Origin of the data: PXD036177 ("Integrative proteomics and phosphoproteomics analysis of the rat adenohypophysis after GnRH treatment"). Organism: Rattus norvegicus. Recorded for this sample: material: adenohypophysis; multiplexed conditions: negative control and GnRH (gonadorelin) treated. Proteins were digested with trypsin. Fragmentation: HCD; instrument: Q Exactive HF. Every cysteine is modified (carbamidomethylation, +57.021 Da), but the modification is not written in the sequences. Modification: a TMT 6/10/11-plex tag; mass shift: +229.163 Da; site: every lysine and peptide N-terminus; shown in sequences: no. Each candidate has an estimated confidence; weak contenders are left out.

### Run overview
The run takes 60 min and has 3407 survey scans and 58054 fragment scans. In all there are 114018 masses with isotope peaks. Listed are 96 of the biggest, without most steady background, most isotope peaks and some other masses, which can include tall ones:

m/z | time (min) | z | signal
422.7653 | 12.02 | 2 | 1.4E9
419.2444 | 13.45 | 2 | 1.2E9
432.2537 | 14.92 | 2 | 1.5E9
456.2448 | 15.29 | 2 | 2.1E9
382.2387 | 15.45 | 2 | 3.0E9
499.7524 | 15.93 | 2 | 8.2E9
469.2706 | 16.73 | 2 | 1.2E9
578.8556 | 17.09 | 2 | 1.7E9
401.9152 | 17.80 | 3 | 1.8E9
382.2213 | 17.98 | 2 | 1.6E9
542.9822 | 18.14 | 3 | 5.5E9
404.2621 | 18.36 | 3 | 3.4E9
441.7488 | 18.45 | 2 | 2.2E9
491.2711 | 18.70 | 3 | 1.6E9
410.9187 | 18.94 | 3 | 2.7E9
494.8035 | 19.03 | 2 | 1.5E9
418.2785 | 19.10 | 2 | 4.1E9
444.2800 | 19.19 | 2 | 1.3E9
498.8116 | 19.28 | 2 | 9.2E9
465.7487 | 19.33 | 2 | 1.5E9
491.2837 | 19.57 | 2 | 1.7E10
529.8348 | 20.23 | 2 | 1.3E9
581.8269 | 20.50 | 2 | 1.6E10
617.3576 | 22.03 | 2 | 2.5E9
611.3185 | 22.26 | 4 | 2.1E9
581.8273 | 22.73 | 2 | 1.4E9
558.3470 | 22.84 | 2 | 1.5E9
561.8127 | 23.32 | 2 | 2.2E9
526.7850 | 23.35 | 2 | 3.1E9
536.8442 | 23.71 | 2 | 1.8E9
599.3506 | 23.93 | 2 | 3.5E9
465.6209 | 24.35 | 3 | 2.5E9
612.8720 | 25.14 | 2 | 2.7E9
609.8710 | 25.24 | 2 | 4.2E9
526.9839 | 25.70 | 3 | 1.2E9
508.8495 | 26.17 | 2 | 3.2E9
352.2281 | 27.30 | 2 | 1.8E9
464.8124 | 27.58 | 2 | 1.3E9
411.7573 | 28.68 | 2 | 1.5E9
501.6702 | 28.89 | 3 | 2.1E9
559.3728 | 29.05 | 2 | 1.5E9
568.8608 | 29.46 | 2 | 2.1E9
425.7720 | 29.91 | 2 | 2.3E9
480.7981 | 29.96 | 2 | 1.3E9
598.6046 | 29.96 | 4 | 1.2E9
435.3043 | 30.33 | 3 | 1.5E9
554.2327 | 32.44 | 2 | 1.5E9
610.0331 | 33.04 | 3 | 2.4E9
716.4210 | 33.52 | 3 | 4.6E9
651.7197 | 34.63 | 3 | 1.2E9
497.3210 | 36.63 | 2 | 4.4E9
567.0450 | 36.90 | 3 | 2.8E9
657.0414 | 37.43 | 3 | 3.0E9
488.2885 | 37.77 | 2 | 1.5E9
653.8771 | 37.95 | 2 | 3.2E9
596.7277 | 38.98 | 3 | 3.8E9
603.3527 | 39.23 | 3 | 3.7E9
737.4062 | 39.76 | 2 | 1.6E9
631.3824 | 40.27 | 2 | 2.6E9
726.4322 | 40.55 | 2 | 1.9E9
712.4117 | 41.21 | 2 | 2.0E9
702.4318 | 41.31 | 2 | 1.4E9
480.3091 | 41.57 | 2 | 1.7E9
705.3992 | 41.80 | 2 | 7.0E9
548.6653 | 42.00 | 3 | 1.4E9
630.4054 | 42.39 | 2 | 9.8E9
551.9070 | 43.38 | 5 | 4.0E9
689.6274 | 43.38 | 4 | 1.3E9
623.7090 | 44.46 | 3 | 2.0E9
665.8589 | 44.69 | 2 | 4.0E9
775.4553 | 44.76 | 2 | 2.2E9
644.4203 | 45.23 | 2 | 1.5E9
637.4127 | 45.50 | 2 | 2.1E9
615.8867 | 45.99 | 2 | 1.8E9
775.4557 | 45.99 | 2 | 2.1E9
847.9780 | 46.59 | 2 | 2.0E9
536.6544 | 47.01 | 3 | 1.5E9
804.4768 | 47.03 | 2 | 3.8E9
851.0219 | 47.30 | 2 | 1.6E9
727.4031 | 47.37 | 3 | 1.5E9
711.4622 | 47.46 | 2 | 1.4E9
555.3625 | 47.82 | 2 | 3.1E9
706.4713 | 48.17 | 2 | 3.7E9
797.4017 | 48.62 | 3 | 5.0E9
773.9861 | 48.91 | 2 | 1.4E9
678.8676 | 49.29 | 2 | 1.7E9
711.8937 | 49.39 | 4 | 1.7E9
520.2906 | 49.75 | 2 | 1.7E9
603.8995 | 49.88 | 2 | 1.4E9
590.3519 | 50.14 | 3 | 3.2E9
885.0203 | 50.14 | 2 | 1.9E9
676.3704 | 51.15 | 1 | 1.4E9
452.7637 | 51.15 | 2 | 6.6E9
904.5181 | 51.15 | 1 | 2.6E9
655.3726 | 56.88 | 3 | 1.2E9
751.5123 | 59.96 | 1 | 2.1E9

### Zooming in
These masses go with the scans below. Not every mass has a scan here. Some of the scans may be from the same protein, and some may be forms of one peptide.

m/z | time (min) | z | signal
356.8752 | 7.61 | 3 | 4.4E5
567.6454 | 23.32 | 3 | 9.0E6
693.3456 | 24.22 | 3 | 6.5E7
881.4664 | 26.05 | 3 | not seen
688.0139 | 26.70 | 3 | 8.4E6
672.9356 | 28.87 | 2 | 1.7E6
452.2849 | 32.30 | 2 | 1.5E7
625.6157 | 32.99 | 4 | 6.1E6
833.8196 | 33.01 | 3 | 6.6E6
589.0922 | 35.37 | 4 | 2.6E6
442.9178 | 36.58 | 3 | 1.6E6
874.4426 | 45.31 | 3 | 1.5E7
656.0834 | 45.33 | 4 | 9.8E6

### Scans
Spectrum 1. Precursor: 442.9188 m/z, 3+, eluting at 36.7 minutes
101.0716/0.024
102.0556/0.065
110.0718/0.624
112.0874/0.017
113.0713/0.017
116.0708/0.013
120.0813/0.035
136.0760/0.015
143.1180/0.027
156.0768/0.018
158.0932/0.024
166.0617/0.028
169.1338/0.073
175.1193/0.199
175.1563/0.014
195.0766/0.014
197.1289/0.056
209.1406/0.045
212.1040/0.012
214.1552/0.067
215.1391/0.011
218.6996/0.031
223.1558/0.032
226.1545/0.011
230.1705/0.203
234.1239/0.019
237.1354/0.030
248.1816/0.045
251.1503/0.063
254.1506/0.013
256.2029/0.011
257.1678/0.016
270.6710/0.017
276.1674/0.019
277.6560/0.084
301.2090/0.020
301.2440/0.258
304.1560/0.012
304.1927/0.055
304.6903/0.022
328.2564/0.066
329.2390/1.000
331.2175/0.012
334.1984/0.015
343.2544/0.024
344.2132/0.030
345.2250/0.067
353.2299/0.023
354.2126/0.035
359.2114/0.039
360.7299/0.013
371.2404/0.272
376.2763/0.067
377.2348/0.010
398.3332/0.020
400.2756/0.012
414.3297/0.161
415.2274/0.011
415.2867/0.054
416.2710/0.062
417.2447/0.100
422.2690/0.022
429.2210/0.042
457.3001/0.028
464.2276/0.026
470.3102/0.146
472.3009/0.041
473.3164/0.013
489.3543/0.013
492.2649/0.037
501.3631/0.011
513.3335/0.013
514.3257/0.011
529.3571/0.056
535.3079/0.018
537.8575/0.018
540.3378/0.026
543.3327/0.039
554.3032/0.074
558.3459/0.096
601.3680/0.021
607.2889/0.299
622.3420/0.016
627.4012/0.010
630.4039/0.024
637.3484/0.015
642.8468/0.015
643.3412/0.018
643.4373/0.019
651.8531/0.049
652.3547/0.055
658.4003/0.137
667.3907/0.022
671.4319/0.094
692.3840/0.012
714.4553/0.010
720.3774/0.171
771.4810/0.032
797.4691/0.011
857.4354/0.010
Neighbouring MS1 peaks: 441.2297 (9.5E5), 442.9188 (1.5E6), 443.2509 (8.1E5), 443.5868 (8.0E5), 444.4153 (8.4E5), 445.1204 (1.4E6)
Suggested sequence: FN(+0.98)DIHVPVR
Match probability: 0.98
Matched peaks:
imm(H)	110.0718
imm(R-NH3)	112.0874
imm(F)	120.0813
y1-NH3	158.0932
y1	175.1193
intact tag	230.1705
y3-H2O	353.2299
y3-NH3	354.2126
y6²⁺	360.7299
y3	371.2404
b1	377.2348
b5²⁺	429.2210
y4	470.3102
b2	492.2649
b3	607.2889
a4	692.3840
b4	720.3774
b5	857.4354

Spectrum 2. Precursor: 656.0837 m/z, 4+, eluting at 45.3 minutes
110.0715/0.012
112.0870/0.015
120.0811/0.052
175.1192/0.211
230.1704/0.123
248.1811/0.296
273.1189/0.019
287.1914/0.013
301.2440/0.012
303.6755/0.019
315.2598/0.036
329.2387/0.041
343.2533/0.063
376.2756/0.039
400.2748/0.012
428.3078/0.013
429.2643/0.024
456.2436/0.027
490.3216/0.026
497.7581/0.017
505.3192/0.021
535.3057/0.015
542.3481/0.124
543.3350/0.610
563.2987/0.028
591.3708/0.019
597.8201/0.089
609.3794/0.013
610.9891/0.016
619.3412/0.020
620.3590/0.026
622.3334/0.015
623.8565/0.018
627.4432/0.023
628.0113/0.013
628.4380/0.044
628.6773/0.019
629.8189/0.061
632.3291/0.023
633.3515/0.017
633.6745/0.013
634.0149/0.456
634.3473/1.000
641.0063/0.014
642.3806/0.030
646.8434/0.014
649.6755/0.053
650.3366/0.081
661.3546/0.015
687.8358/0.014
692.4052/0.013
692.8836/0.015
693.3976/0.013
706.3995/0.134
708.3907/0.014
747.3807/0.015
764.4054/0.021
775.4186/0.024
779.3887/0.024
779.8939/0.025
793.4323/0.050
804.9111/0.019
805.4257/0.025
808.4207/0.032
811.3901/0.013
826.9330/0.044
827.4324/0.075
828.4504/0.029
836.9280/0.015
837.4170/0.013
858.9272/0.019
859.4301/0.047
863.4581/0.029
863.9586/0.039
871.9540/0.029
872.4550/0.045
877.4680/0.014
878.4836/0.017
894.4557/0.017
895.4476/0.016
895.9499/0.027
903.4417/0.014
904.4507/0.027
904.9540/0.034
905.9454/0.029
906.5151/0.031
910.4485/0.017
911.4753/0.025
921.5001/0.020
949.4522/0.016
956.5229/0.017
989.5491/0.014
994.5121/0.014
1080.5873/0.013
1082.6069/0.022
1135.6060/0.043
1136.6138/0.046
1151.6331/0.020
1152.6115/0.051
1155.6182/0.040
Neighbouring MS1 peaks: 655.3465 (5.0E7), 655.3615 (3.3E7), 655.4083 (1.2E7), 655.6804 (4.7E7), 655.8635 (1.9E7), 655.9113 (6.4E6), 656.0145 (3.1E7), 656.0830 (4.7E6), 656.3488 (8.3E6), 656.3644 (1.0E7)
Suggested sequence: GFESPSDNSSAMLLQWHEK
Match probability: 0.90
Matched peaks:
imm(H)	110.0715
imm(F)	120.0811
intact tag	230.1704
b1	287.1914
y1	376.2756
y2	505.3192
y6²⁺	535.3057
b3	563.2987
b4-H2O	632.3291
y3	642.3806
b4	650.3366
y9²⁺	692.8836
b5	747.3807
y4	828.4504
y12²⁺	836.9280
y13²⁺	894.4557
b7	949.4522
y5	956.5229

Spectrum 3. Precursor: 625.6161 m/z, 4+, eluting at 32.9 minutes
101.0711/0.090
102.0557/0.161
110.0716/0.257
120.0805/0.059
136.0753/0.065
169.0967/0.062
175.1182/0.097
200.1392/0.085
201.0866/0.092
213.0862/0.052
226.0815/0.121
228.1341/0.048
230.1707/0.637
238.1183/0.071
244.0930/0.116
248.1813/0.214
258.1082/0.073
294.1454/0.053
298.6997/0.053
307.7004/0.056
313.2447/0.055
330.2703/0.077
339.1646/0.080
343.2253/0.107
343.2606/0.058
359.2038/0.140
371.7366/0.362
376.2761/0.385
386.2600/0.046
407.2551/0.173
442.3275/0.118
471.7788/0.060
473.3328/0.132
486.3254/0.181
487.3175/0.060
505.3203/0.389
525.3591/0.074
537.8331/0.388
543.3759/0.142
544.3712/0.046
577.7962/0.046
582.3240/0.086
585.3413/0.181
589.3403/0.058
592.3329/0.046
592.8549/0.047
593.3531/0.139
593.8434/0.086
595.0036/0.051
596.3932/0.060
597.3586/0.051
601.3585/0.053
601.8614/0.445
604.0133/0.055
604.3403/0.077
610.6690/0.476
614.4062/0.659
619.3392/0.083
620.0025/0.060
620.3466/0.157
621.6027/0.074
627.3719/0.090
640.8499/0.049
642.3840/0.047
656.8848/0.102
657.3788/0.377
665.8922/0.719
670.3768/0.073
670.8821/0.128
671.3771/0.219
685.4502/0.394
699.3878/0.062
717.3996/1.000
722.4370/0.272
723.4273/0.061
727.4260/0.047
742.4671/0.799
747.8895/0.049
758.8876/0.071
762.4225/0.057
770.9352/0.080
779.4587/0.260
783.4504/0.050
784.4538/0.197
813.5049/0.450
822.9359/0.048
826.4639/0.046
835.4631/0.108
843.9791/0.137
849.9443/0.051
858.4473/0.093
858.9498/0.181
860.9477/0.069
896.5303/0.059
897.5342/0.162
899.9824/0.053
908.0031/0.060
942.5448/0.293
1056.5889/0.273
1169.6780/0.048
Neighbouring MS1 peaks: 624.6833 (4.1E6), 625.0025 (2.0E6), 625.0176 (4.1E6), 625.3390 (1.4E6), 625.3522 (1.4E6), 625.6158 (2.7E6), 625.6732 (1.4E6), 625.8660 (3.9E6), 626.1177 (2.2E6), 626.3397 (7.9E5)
Suggested sequence: IVTAAGAENIQQKPDEK
Match probability: 0.99
Matched peaks:
imm(Q)	101.0711
imm(E)	102.0557
int(NI-CO)	200.1392
int(AE)	201.0866
int(PD)	213.0862
int(EN-H2O)	226.0815
int(NI)	228.1341
intact tag	230.1707
int(EN)	244.0930
int(GAE)	258.1082
b1	343.2606
y4²⁺	359.2038
y1	376.2761
b2	442.3275
int(QK)	486.3254
y2	505.3203
b3-H2O	525.3591
y5²⁺	537.8331
b3	543.3759
y6-H2O²⁺	592.8549
y6-NH3²⁺	593.3531
b4-H2O	596.3932
y6²⁺	601.8614
b4	614.4062
y3	620.3466
y7-H2O²⁺	656.8848
y7-NH3²⁺	657.3788
y7²⁺	665.8922
b5	685.4502
y4-H2O	699.3878
y4	717.3996
y8²⁺	722.4370
b6	742.4671
y9-NH3²⁺	770.9352
y9²⁺	779.4587
b7	813.5049
y10-NH3²⁺	835.4631
y10²⁺	843.9791
y12²⁺	908.0031
b8	942.5448
b9	1056.5889
b10	1169.6780

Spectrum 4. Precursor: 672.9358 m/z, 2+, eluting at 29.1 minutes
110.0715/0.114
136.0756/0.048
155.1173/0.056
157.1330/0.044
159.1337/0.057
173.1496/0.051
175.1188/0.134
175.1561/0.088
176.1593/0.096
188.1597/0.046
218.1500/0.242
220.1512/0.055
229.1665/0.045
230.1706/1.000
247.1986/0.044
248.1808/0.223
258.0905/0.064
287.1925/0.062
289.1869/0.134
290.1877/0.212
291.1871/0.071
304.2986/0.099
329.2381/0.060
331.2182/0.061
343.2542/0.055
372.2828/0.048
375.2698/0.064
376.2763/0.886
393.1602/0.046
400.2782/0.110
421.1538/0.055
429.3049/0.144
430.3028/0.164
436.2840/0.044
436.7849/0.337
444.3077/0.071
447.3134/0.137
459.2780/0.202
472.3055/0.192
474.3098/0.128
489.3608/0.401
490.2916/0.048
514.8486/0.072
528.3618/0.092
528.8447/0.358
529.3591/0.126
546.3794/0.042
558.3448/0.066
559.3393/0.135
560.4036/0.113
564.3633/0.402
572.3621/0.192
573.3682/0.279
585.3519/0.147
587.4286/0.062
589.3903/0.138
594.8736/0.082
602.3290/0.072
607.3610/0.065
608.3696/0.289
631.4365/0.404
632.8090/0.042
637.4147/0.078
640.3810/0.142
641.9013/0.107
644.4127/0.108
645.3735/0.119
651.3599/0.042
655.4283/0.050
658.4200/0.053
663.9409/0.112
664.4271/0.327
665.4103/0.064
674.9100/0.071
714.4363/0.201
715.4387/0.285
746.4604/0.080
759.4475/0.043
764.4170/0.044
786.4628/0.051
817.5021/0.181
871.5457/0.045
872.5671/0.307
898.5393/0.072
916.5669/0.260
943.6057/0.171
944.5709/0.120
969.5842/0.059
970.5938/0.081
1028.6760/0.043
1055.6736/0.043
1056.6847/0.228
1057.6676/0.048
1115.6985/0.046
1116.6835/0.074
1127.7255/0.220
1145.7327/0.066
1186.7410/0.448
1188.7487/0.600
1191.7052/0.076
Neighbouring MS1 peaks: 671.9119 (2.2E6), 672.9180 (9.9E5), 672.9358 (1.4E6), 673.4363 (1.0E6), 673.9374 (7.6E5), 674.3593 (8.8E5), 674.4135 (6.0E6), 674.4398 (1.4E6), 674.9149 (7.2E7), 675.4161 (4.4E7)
Suggested sequence: TAALQAALK
Match probability: 0.80
Matched peaks:
intact tag	230.1706
b1	331.2182
y1	376.2763
y6²⁺	436.7849
y7²⁺	472.3055
y2	489.3608
y3	560.4036
y4	631.4365
precursor-H2O²⁺	663.9409
precursor-NH3²⁺	664.4271
b5	714.4363
y6	872.5671
y7	943.6057
b8	969.5842

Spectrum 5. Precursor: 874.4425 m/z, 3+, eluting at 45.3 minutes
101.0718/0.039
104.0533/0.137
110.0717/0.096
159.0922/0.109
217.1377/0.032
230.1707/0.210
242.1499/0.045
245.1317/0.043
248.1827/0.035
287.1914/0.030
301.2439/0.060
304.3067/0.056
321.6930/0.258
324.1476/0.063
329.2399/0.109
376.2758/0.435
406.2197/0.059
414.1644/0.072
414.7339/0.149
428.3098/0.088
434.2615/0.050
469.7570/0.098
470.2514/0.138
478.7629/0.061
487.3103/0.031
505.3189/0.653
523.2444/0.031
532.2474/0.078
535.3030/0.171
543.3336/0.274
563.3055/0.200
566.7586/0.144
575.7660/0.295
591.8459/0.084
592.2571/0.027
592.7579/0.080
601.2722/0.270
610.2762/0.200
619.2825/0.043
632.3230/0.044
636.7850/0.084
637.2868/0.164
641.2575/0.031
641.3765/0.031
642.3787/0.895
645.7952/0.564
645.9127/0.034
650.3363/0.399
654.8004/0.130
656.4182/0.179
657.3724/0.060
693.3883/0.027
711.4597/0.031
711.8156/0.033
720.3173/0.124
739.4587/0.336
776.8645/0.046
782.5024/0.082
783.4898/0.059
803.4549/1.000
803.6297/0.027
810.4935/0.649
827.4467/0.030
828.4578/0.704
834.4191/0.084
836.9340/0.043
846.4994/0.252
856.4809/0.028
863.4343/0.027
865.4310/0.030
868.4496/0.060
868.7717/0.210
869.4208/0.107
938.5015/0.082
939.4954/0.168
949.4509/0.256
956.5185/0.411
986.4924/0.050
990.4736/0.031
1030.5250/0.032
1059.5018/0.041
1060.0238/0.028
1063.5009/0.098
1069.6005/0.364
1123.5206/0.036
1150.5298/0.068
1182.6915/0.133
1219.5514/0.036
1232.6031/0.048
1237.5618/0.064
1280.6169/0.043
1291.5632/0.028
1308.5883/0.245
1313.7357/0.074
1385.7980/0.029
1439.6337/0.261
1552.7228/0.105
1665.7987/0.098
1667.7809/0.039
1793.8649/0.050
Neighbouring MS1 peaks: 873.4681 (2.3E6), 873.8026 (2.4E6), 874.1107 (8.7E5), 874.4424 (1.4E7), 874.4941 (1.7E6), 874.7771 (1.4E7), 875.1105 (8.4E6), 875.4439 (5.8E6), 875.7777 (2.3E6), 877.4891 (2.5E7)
Same neutral mass as scan 2, at another charge and at about the same time. Shared peaks include scan 2's b7, y1, y2, y3, y4, y5, y6²⁺ and y12²⁺.
Suggested sequence: GFESPSDNSSAMLLQWHEK
Match probability: 0.99
Matched peaks:
imm(Q)	101.0718
imm(M)	104.0533
imm(H)	110.0717
imm(W)	159.0922
int(ML-CO)	217.1377
intact tag	230.1707
int(LQ)	242.1499
int(ML)	245.1317
b1	287.1914
y3²⁺	321.6930
int(WH)	324.1476
y1	376.2758
y4-NH3²⁺	406.2197
int(PSDN)	414.1644
y4²⁺	414.7339
b2	434.2615
y5-H2O²⁺	469.7570
y5-NH3²⁺	470.2514
y5²⁺	478.7629
y2-H2O	487.3103
y2	505.3189
y6²⁺	535.3030
b3	563.3055
y7²⁺	591.8459
b4-H2O	632.3230
y3	642.3787
b4	650.3363
y8²⁺	657.3724
y4	828.4578
b6	834.4191
y12²⁺	836.9340
precursor-H2O³⁺	868.4496
precursor-NH3³⁺	868.7717
y5-H2O	938.5015
y5-NH3	939.4954
b7	949.4509
y5	956.5185
y15²⁺	986.4924
b8	1063.5009
y6	1069.6005
b18²⁺	1123.5206
b9	1150.5298
y7	1182.6915
b10-H2O	1219.5514
b10	1237.5618
b11-NH3	1291.5632
b11	1308.5883
y8	1313.7357
b12	1439.6337
b13	1552.7228
b14	1665.7987
b15	1793.8649

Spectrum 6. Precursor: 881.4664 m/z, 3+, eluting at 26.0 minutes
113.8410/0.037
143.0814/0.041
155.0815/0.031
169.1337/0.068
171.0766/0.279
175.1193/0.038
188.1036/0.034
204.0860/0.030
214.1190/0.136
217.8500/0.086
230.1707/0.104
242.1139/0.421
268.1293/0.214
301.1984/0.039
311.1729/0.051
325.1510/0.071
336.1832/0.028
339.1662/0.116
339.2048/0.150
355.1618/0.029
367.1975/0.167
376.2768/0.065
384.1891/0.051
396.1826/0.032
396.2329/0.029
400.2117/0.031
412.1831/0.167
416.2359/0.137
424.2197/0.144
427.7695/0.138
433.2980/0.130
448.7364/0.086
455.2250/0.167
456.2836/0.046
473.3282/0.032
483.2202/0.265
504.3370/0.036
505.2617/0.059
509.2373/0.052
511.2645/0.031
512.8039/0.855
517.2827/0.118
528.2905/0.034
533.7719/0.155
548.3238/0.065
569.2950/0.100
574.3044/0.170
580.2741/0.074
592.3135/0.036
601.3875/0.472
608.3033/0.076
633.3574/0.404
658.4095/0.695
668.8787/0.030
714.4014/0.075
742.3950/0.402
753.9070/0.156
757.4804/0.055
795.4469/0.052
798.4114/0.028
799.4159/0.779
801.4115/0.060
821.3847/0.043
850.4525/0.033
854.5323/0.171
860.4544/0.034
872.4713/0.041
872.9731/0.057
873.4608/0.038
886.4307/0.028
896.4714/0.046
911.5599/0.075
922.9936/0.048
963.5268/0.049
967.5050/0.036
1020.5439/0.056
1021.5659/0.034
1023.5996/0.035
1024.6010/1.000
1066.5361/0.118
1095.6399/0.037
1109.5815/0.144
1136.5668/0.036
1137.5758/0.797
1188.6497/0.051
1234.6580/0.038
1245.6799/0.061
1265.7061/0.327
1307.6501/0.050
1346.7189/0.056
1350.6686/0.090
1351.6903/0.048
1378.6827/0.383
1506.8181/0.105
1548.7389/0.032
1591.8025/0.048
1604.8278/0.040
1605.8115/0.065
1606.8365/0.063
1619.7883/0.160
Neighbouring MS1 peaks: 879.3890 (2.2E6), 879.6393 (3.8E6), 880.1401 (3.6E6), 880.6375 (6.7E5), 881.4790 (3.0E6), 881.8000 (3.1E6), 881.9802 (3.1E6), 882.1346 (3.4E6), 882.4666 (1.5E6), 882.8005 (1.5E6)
Suggested sequence: unassigned

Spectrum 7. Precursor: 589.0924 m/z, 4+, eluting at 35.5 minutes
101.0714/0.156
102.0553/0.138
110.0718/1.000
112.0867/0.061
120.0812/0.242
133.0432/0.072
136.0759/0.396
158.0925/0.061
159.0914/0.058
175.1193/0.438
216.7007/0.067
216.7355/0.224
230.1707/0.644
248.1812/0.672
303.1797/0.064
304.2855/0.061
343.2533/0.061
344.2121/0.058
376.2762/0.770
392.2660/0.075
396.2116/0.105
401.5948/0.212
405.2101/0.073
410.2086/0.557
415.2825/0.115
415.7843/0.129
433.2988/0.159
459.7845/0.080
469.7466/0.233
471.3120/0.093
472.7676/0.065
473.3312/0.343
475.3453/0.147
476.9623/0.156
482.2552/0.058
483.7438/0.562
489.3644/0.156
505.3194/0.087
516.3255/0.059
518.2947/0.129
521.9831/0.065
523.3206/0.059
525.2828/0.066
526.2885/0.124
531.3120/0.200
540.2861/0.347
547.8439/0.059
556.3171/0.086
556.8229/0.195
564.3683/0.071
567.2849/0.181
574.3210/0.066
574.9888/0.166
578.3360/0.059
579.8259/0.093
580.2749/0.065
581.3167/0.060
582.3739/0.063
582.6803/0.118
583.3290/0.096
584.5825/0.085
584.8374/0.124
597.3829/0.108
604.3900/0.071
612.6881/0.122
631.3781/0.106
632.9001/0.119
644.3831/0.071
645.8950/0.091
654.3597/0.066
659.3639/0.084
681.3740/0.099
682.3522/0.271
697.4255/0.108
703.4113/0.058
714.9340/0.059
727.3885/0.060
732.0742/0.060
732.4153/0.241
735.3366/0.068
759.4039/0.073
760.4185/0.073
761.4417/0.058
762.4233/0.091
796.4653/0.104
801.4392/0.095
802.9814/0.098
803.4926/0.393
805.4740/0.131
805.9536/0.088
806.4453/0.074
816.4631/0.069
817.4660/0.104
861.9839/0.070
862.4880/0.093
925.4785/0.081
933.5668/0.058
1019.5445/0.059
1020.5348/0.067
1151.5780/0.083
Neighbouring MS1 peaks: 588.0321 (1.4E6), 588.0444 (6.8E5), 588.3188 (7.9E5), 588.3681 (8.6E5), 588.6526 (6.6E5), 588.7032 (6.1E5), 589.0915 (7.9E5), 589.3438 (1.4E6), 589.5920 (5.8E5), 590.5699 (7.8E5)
Suggested sequence: KEKEPEYMLLTER
Match probability: 0.99
Matched peaks:
imm(E)	102.0553
imm(R-NH3)	112.0867
imm(Y)	136.0759
y1-NH3	158.0925
y1	175.1193
intact tag	230.1707
b4³⁺	401.5948
y3	405.2101
b6³⁺	476.9623
y4	518.2947
b7³⁺	531.3120
y9-H2O²⁺	567.2849
b8³⁺	574.9888
precursor-H2O⁴⁺	584.5825
precursor-NH3⁴⁺	584.8374
b9³⁺	612.6881
y5	631.3781
b6²⁺	714.9340
y6	762.4233
b7²⁺	796.4653
b8²⁺	861.9839
b8²⁺+i	862.4880
y7	925.4785
y9	1151.5780

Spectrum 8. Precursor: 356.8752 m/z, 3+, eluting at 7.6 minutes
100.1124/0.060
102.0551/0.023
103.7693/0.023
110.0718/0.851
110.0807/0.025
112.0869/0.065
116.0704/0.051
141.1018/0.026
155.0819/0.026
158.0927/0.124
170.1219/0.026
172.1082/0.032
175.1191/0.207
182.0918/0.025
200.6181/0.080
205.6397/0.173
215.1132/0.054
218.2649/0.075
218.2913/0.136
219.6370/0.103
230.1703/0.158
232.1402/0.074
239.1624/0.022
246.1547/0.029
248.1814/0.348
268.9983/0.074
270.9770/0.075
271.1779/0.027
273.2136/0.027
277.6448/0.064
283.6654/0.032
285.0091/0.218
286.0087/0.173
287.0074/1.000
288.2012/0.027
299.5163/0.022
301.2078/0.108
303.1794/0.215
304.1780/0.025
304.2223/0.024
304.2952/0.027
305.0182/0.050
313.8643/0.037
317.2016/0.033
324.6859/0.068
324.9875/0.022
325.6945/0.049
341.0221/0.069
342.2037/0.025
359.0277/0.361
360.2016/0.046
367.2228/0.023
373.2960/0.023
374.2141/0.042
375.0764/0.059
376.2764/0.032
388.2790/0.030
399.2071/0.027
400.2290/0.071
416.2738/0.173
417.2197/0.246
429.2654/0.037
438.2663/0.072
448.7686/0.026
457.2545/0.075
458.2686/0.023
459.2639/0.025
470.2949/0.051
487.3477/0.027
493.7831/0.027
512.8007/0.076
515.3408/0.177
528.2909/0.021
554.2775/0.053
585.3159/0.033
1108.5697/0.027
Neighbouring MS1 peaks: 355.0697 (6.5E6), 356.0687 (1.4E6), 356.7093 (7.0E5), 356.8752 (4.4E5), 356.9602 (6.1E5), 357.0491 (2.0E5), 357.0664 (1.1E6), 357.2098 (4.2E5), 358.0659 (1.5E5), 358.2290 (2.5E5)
Suggested sequence: SVVHGGAGR
Match probability: 0.99
Matched peaks:
imm(H)	110.0718
imm(R-NH3)	112.0869
y1-NH3	158.0927
y1	175.1191
y2-NH3	215.1132
intact tag	230.1703
y2	232.1402
y6²⁺	277.6448
y3	303.1794
b1	317.2016
y4	360.2016
a2	388.2790
b2	416.2738
y5	417.2197
a3	487.3477
b3	515.3408
y6	554.2775

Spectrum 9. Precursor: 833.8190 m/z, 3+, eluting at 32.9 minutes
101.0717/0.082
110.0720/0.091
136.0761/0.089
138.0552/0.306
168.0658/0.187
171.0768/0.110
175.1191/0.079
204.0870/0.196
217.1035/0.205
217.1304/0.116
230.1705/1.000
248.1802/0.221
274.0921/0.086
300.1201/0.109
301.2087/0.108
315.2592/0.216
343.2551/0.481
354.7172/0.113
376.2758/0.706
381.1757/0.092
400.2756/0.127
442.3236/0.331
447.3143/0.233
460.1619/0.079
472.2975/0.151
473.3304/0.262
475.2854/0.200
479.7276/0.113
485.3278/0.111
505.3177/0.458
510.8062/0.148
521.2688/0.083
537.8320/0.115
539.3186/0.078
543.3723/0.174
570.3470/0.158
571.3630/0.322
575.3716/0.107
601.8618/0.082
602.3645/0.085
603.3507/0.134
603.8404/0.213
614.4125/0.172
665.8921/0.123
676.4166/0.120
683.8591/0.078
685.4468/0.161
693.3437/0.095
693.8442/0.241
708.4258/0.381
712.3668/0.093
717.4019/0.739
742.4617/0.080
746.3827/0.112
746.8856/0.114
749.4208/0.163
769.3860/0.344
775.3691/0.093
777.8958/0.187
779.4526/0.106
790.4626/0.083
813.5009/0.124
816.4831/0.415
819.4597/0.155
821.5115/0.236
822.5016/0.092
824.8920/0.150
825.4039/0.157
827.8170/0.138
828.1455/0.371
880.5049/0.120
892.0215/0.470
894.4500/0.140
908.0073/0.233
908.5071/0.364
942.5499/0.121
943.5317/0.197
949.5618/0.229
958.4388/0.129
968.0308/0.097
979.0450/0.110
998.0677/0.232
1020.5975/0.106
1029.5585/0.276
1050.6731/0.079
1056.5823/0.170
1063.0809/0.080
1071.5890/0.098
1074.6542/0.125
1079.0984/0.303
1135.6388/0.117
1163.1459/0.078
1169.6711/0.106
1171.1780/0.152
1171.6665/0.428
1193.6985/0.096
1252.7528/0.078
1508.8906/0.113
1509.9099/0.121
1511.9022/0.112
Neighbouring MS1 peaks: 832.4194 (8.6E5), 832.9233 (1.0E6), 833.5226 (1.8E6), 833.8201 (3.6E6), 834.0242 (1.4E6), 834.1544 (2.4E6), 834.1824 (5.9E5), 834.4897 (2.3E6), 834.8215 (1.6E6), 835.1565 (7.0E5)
The same neutral mass as scan 3, at another charge and at about the same time. Shared peaks include scan 3's y1, y2, y4, y5²⁺, y6²⁺, y7²⁺, y9²⁺ and y12²⁺.
Suggested sequence: IVTAAGAENIQQKPDEK
Match probability: 0.99
Matched peaks:
imm(Q)	101.0717
intact tag	230.1705
a1	315.2592
b1	343.2551
y1	376.2758
b2	442.3236
y2	505.3177
y5²⁺	537.8320
b3	543.3723
int(KPD)	570.3470
y6²⁺	601.8618
y6²⁺+i	602.3645
b4	614.4125
y7²⁺	665.8921
b5	685.4468
y4	717.4019
b6	742.4617
y9²⁺	779.4526
b7	813.5009
precursor-H2O³⁺	827.8170
precursor-NH3³⁺	828.1455
b13²⁺	892.0215
y12²⁺	908.0073
y12²⁺+i	908.5071
b8	942.5499
y13²⁺	943.5317
y14²⁺	979.0450
b15²⁺	998.0677
y15²⁺	1029.5585
b9	1056.5823
y5	1074.6542
y16²⁺	1079.0984
b10	1169.6711

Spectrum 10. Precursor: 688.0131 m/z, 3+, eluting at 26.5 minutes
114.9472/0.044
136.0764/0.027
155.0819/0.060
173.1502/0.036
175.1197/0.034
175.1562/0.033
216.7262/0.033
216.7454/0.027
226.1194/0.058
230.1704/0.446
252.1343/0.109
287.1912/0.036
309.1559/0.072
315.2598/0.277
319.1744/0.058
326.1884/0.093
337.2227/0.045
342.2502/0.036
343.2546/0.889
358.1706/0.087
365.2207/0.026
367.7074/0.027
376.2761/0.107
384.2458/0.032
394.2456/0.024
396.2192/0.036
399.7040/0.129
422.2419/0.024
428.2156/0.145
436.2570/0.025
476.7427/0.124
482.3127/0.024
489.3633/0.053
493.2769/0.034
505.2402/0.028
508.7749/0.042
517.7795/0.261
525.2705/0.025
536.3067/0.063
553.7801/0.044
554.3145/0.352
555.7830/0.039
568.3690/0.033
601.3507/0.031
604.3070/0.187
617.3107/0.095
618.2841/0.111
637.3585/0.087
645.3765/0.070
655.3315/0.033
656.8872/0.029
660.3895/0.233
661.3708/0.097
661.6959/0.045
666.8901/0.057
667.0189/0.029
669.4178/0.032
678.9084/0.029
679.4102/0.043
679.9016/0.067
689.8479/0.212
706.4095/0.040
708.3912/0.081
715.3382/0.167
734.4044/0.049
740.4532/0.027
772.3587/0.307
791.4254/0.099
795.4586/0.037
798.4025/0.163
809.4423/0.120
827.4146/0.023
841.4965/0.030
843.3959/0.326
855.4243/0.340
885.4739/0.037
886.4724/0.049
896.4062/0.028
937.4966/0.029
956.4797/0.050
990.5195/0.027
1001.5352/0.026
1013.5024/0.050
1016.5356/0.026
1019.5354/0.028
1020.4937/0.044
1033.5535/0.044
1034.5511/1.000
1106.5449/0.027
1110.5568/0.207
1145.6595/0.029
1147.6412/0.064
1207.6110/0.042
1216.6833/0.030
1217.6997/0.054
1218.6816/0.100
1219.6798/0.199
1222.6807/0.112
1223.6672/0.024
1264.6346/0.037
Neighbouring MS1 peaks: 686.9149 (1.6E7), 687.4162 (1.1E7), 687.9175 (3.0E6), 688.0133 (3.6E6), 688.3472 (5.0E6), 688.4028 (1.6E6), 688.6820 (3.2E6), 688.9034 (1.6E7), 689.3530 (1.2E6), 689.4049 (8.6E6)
Suggested sequence: GPP(+15.99)GPM(+15.99)GPPGLAGPP(+15.99)GESGR
Match probability: 0.70
Matched peaks:
y1	175.1197
int(AGP)	226.1194
intact tag	230.1704
int(GPP)	252.1343
b1	287.1912
int(GPPG)	309.1559
y3	319.1744
y7²⁺	358.1706
int(PPGL)	365.2207
b2	384.2458
int(PPGLA)	436.2570
int(PPGLAG)	493.2769
y5	505.2402
b4-H2O	536.3067
b4	554.3145
y12²⁺	555.7830
y13²⁺	604.3070
y6	618.2841
y7	715.3382
b6-CH4SO	734.4044
y8	772.3587
b7-CH4SO	791.4254
b6	798.4025
y9	843.3959
b7	855.4243
y10	956.4797
y11	1013.5024
b10	1106.5449
y12	1110.5568
y13	1207.6110
y14	1264.6346

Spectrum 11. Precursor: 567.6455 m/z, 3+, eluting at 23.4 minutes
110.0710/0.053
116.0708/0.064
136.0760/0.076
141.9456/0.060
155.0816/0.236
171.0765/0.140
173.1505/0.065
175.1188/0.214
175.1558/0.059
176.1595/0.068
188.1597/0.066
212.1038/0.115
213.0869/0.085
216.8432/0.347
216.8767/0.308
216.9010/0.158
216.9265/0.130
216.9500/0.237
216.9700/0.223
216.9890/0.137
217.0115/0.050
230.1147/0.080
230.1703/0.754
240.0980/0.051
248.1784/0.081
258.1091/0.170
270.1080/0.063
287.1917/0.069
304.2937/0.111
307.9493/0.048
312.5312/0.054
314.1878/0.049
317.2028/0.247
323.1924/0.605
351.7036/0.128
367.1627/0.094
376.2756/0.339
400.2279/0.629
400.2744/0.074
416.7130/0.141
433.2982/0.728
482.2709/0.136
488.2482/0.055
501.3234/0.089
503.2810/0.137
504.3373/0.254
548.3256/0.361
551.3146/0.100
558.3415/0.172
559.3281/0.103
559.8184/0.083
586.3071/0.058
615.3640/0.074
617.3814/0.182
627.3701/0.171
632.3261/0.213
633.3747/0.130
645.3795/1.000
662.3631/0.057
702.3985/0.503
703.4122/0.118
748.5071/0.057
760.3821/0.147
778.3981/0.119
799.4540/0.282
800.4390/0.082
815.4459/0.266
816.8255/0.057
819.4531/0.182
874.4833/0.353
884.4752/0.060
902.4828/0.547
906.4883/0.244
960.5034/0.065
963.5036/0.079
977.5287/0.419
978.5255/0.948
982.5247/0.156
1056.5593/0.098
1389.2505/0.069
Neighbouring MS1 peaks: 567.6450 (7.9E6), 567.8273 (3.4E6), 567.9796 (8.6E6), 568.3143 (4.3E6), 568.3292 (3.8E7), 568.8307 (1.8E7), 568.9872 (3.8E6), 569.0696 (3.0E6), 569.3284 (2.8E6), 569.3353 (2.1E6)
Suggested sequence: GLTGSP(+15.99)GSPGPDGK
Match probability: 0.70
Matched peaks:
intact tag	230.1703
int(GSP(+15.99)-H2O)	240.0980
int(GSP(+15.99))	258.1091
int(GPD)	270.1080
b1	287.1917
y4-H2O²⁺	314.1878
y4²⁺	323.1924
y5²⁺	351.7036
int(PGPD)	367.1627
y1	376.2756
y6²⁺	400.2279
b2	400.2744
y2	433.2982
b3	501.3234
y3	548.3256
b4	558.3415
a5	617.3814
b5-H2O	627.3701
b5	645.3795
y5	702.3985
y6	799.4540
b7	815.4459
a8	874.4833
b8-H2O	884.4752
b8	902.4828
b10	1056.5593

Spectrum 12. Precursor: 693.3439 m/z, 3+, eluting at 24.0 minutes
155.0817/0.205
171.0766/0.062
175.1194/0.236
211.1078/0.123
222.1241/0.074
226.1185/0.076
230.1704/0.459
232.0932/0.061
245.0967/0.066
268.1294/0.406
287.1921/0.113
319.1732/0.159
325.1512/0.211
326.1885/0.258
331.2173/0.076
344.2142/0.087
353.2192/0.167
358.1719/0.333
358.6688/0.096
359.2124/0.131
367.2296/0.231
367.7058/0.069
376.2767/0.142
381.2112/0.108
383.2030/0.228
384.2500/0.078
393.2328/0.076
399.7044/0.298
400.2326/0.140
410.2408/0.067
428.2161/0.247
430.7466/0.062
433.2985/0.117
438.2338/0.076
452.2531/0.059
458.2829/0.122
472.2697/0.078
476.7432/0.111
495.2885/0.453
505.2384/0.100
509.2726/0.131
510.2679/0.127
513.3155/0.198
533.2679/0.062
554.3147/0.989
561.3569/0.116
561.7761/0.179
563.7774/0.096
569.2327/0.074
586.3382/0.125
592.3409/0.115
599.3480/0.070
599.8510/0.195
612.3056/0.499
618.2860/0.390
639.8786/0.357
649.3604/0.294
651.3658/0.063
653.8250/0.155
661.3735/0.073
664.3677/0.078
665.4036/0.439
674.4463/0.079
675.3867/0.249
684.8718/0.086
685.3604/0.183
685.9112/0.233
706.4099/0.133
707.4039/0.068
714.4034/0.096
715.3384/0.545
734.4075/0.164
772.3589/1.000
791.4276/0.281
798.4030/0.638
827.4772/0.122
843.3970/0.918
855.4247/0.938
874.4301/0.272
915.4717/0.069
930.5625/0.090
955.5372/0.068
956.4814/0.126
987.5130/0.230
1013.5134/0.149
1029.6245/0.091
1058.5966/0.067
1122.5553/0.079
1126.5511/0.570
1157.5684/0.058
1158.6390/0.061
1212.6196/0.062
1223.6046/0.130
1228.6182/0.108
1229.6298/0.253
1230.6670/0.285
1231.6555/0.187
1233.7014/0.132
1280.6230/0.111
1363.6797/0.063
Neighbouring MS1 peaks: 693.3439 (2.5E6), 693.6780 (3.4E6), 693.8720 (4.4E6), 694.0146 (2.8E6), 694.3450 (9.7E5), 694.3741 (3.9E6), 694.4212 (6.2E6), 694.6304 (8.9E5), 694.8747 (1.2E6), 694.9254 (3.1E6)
Suggested sequence: GPP(+15.99)GPM(+15.99)GPP(+15.99)GLAGPP(+15.99)GESGR
Match probability: 0.70
Matched peaks:
int(GP)	155.0817
int(P(+15.99)G)	171.0766
y1	175.1194
int(PP(+15.99))	211.1078
int(AGP)	226.1185
intact tag	230.1704
int(PM(+15.99))	245.0967
int(PP(+15.99)G)	268.1294
b1	287.1921
y3	319.1732
int(GPP(+15.99)G)	325.1512
y7²⁺	358.1719
int(PP(+15.99)GL)	381.2112
int(PP(+15.99)GLA)	452.2531
y5	505.2384
int(PP(+15.99)GLAG)	509.2726
b4	554.3147
y12²⁺	563.7774
y13²⁺	612.3056
y6	618.2860
b5	651.3658
y7	715.3384
b6-CH4SO	734.4075
y8	772.3589
b7-CH4SO	791.4276
b6	798.4030
y9	843.3970
b7	855.4247
y10	956.4814
b10	1122.5553
y12	1126.5511
y13	1223.6046
y14	1280.6230
b13	1363.6797

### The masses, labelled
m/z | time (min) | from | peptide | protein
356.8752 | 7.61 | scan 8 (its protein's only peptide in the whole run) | SVVHGGAGR | Nr1h2 (rests on one peptide)
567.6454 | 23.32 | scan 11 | GLTGSP(+15.99)GSPGPDGK (uncertain) | Col1a1, if the peptide is right
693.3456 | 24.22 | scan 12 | GPP(+15.99)GPM(+15.99)GPP(+15.99)GLAGPP(+15.99)GESGR (uncertain) | Col1a1, if the peptide is right
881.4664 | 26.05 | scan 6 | unassigned | -
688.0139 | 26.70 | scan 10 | GPP(+15.99)GPM(+15.99)GPPGLAGPP(+15.99)GESGR (uncertain) | Col1a1, if the peptide is right
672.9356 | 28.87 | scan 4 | TAALQAALK (uncertain) | Arpc5, if the peptide is right
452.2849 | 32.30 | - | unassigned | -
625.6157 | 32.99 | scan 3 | IVTAAGAENIQQKPDEK | Pds5a
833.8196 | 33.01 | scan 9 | IVTAAGAENIQQKPDEK | Pds5a
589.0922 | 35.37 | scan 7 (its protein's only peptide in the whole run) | KEKEPEYMLLTER | Stau1 (rests on one peptide)
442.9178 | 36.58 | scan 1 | FN(+0.98)DIHVPVR | Pds5a
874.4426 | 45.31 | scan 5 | GFESPSDNSSAMLLQWHEK | Arpc5
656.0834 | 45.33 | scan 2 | GFESPSDNSSAMLLQWHEK | Arpc5

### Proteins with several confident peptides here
- Scans 1, 3 and 9: 2 peptides of Sister chromatid cohesion protein PDS5 homolog A (Pds5a, A4L9P7). These scans cover residues 331-339 and 1239-1255 of its 1333 residues.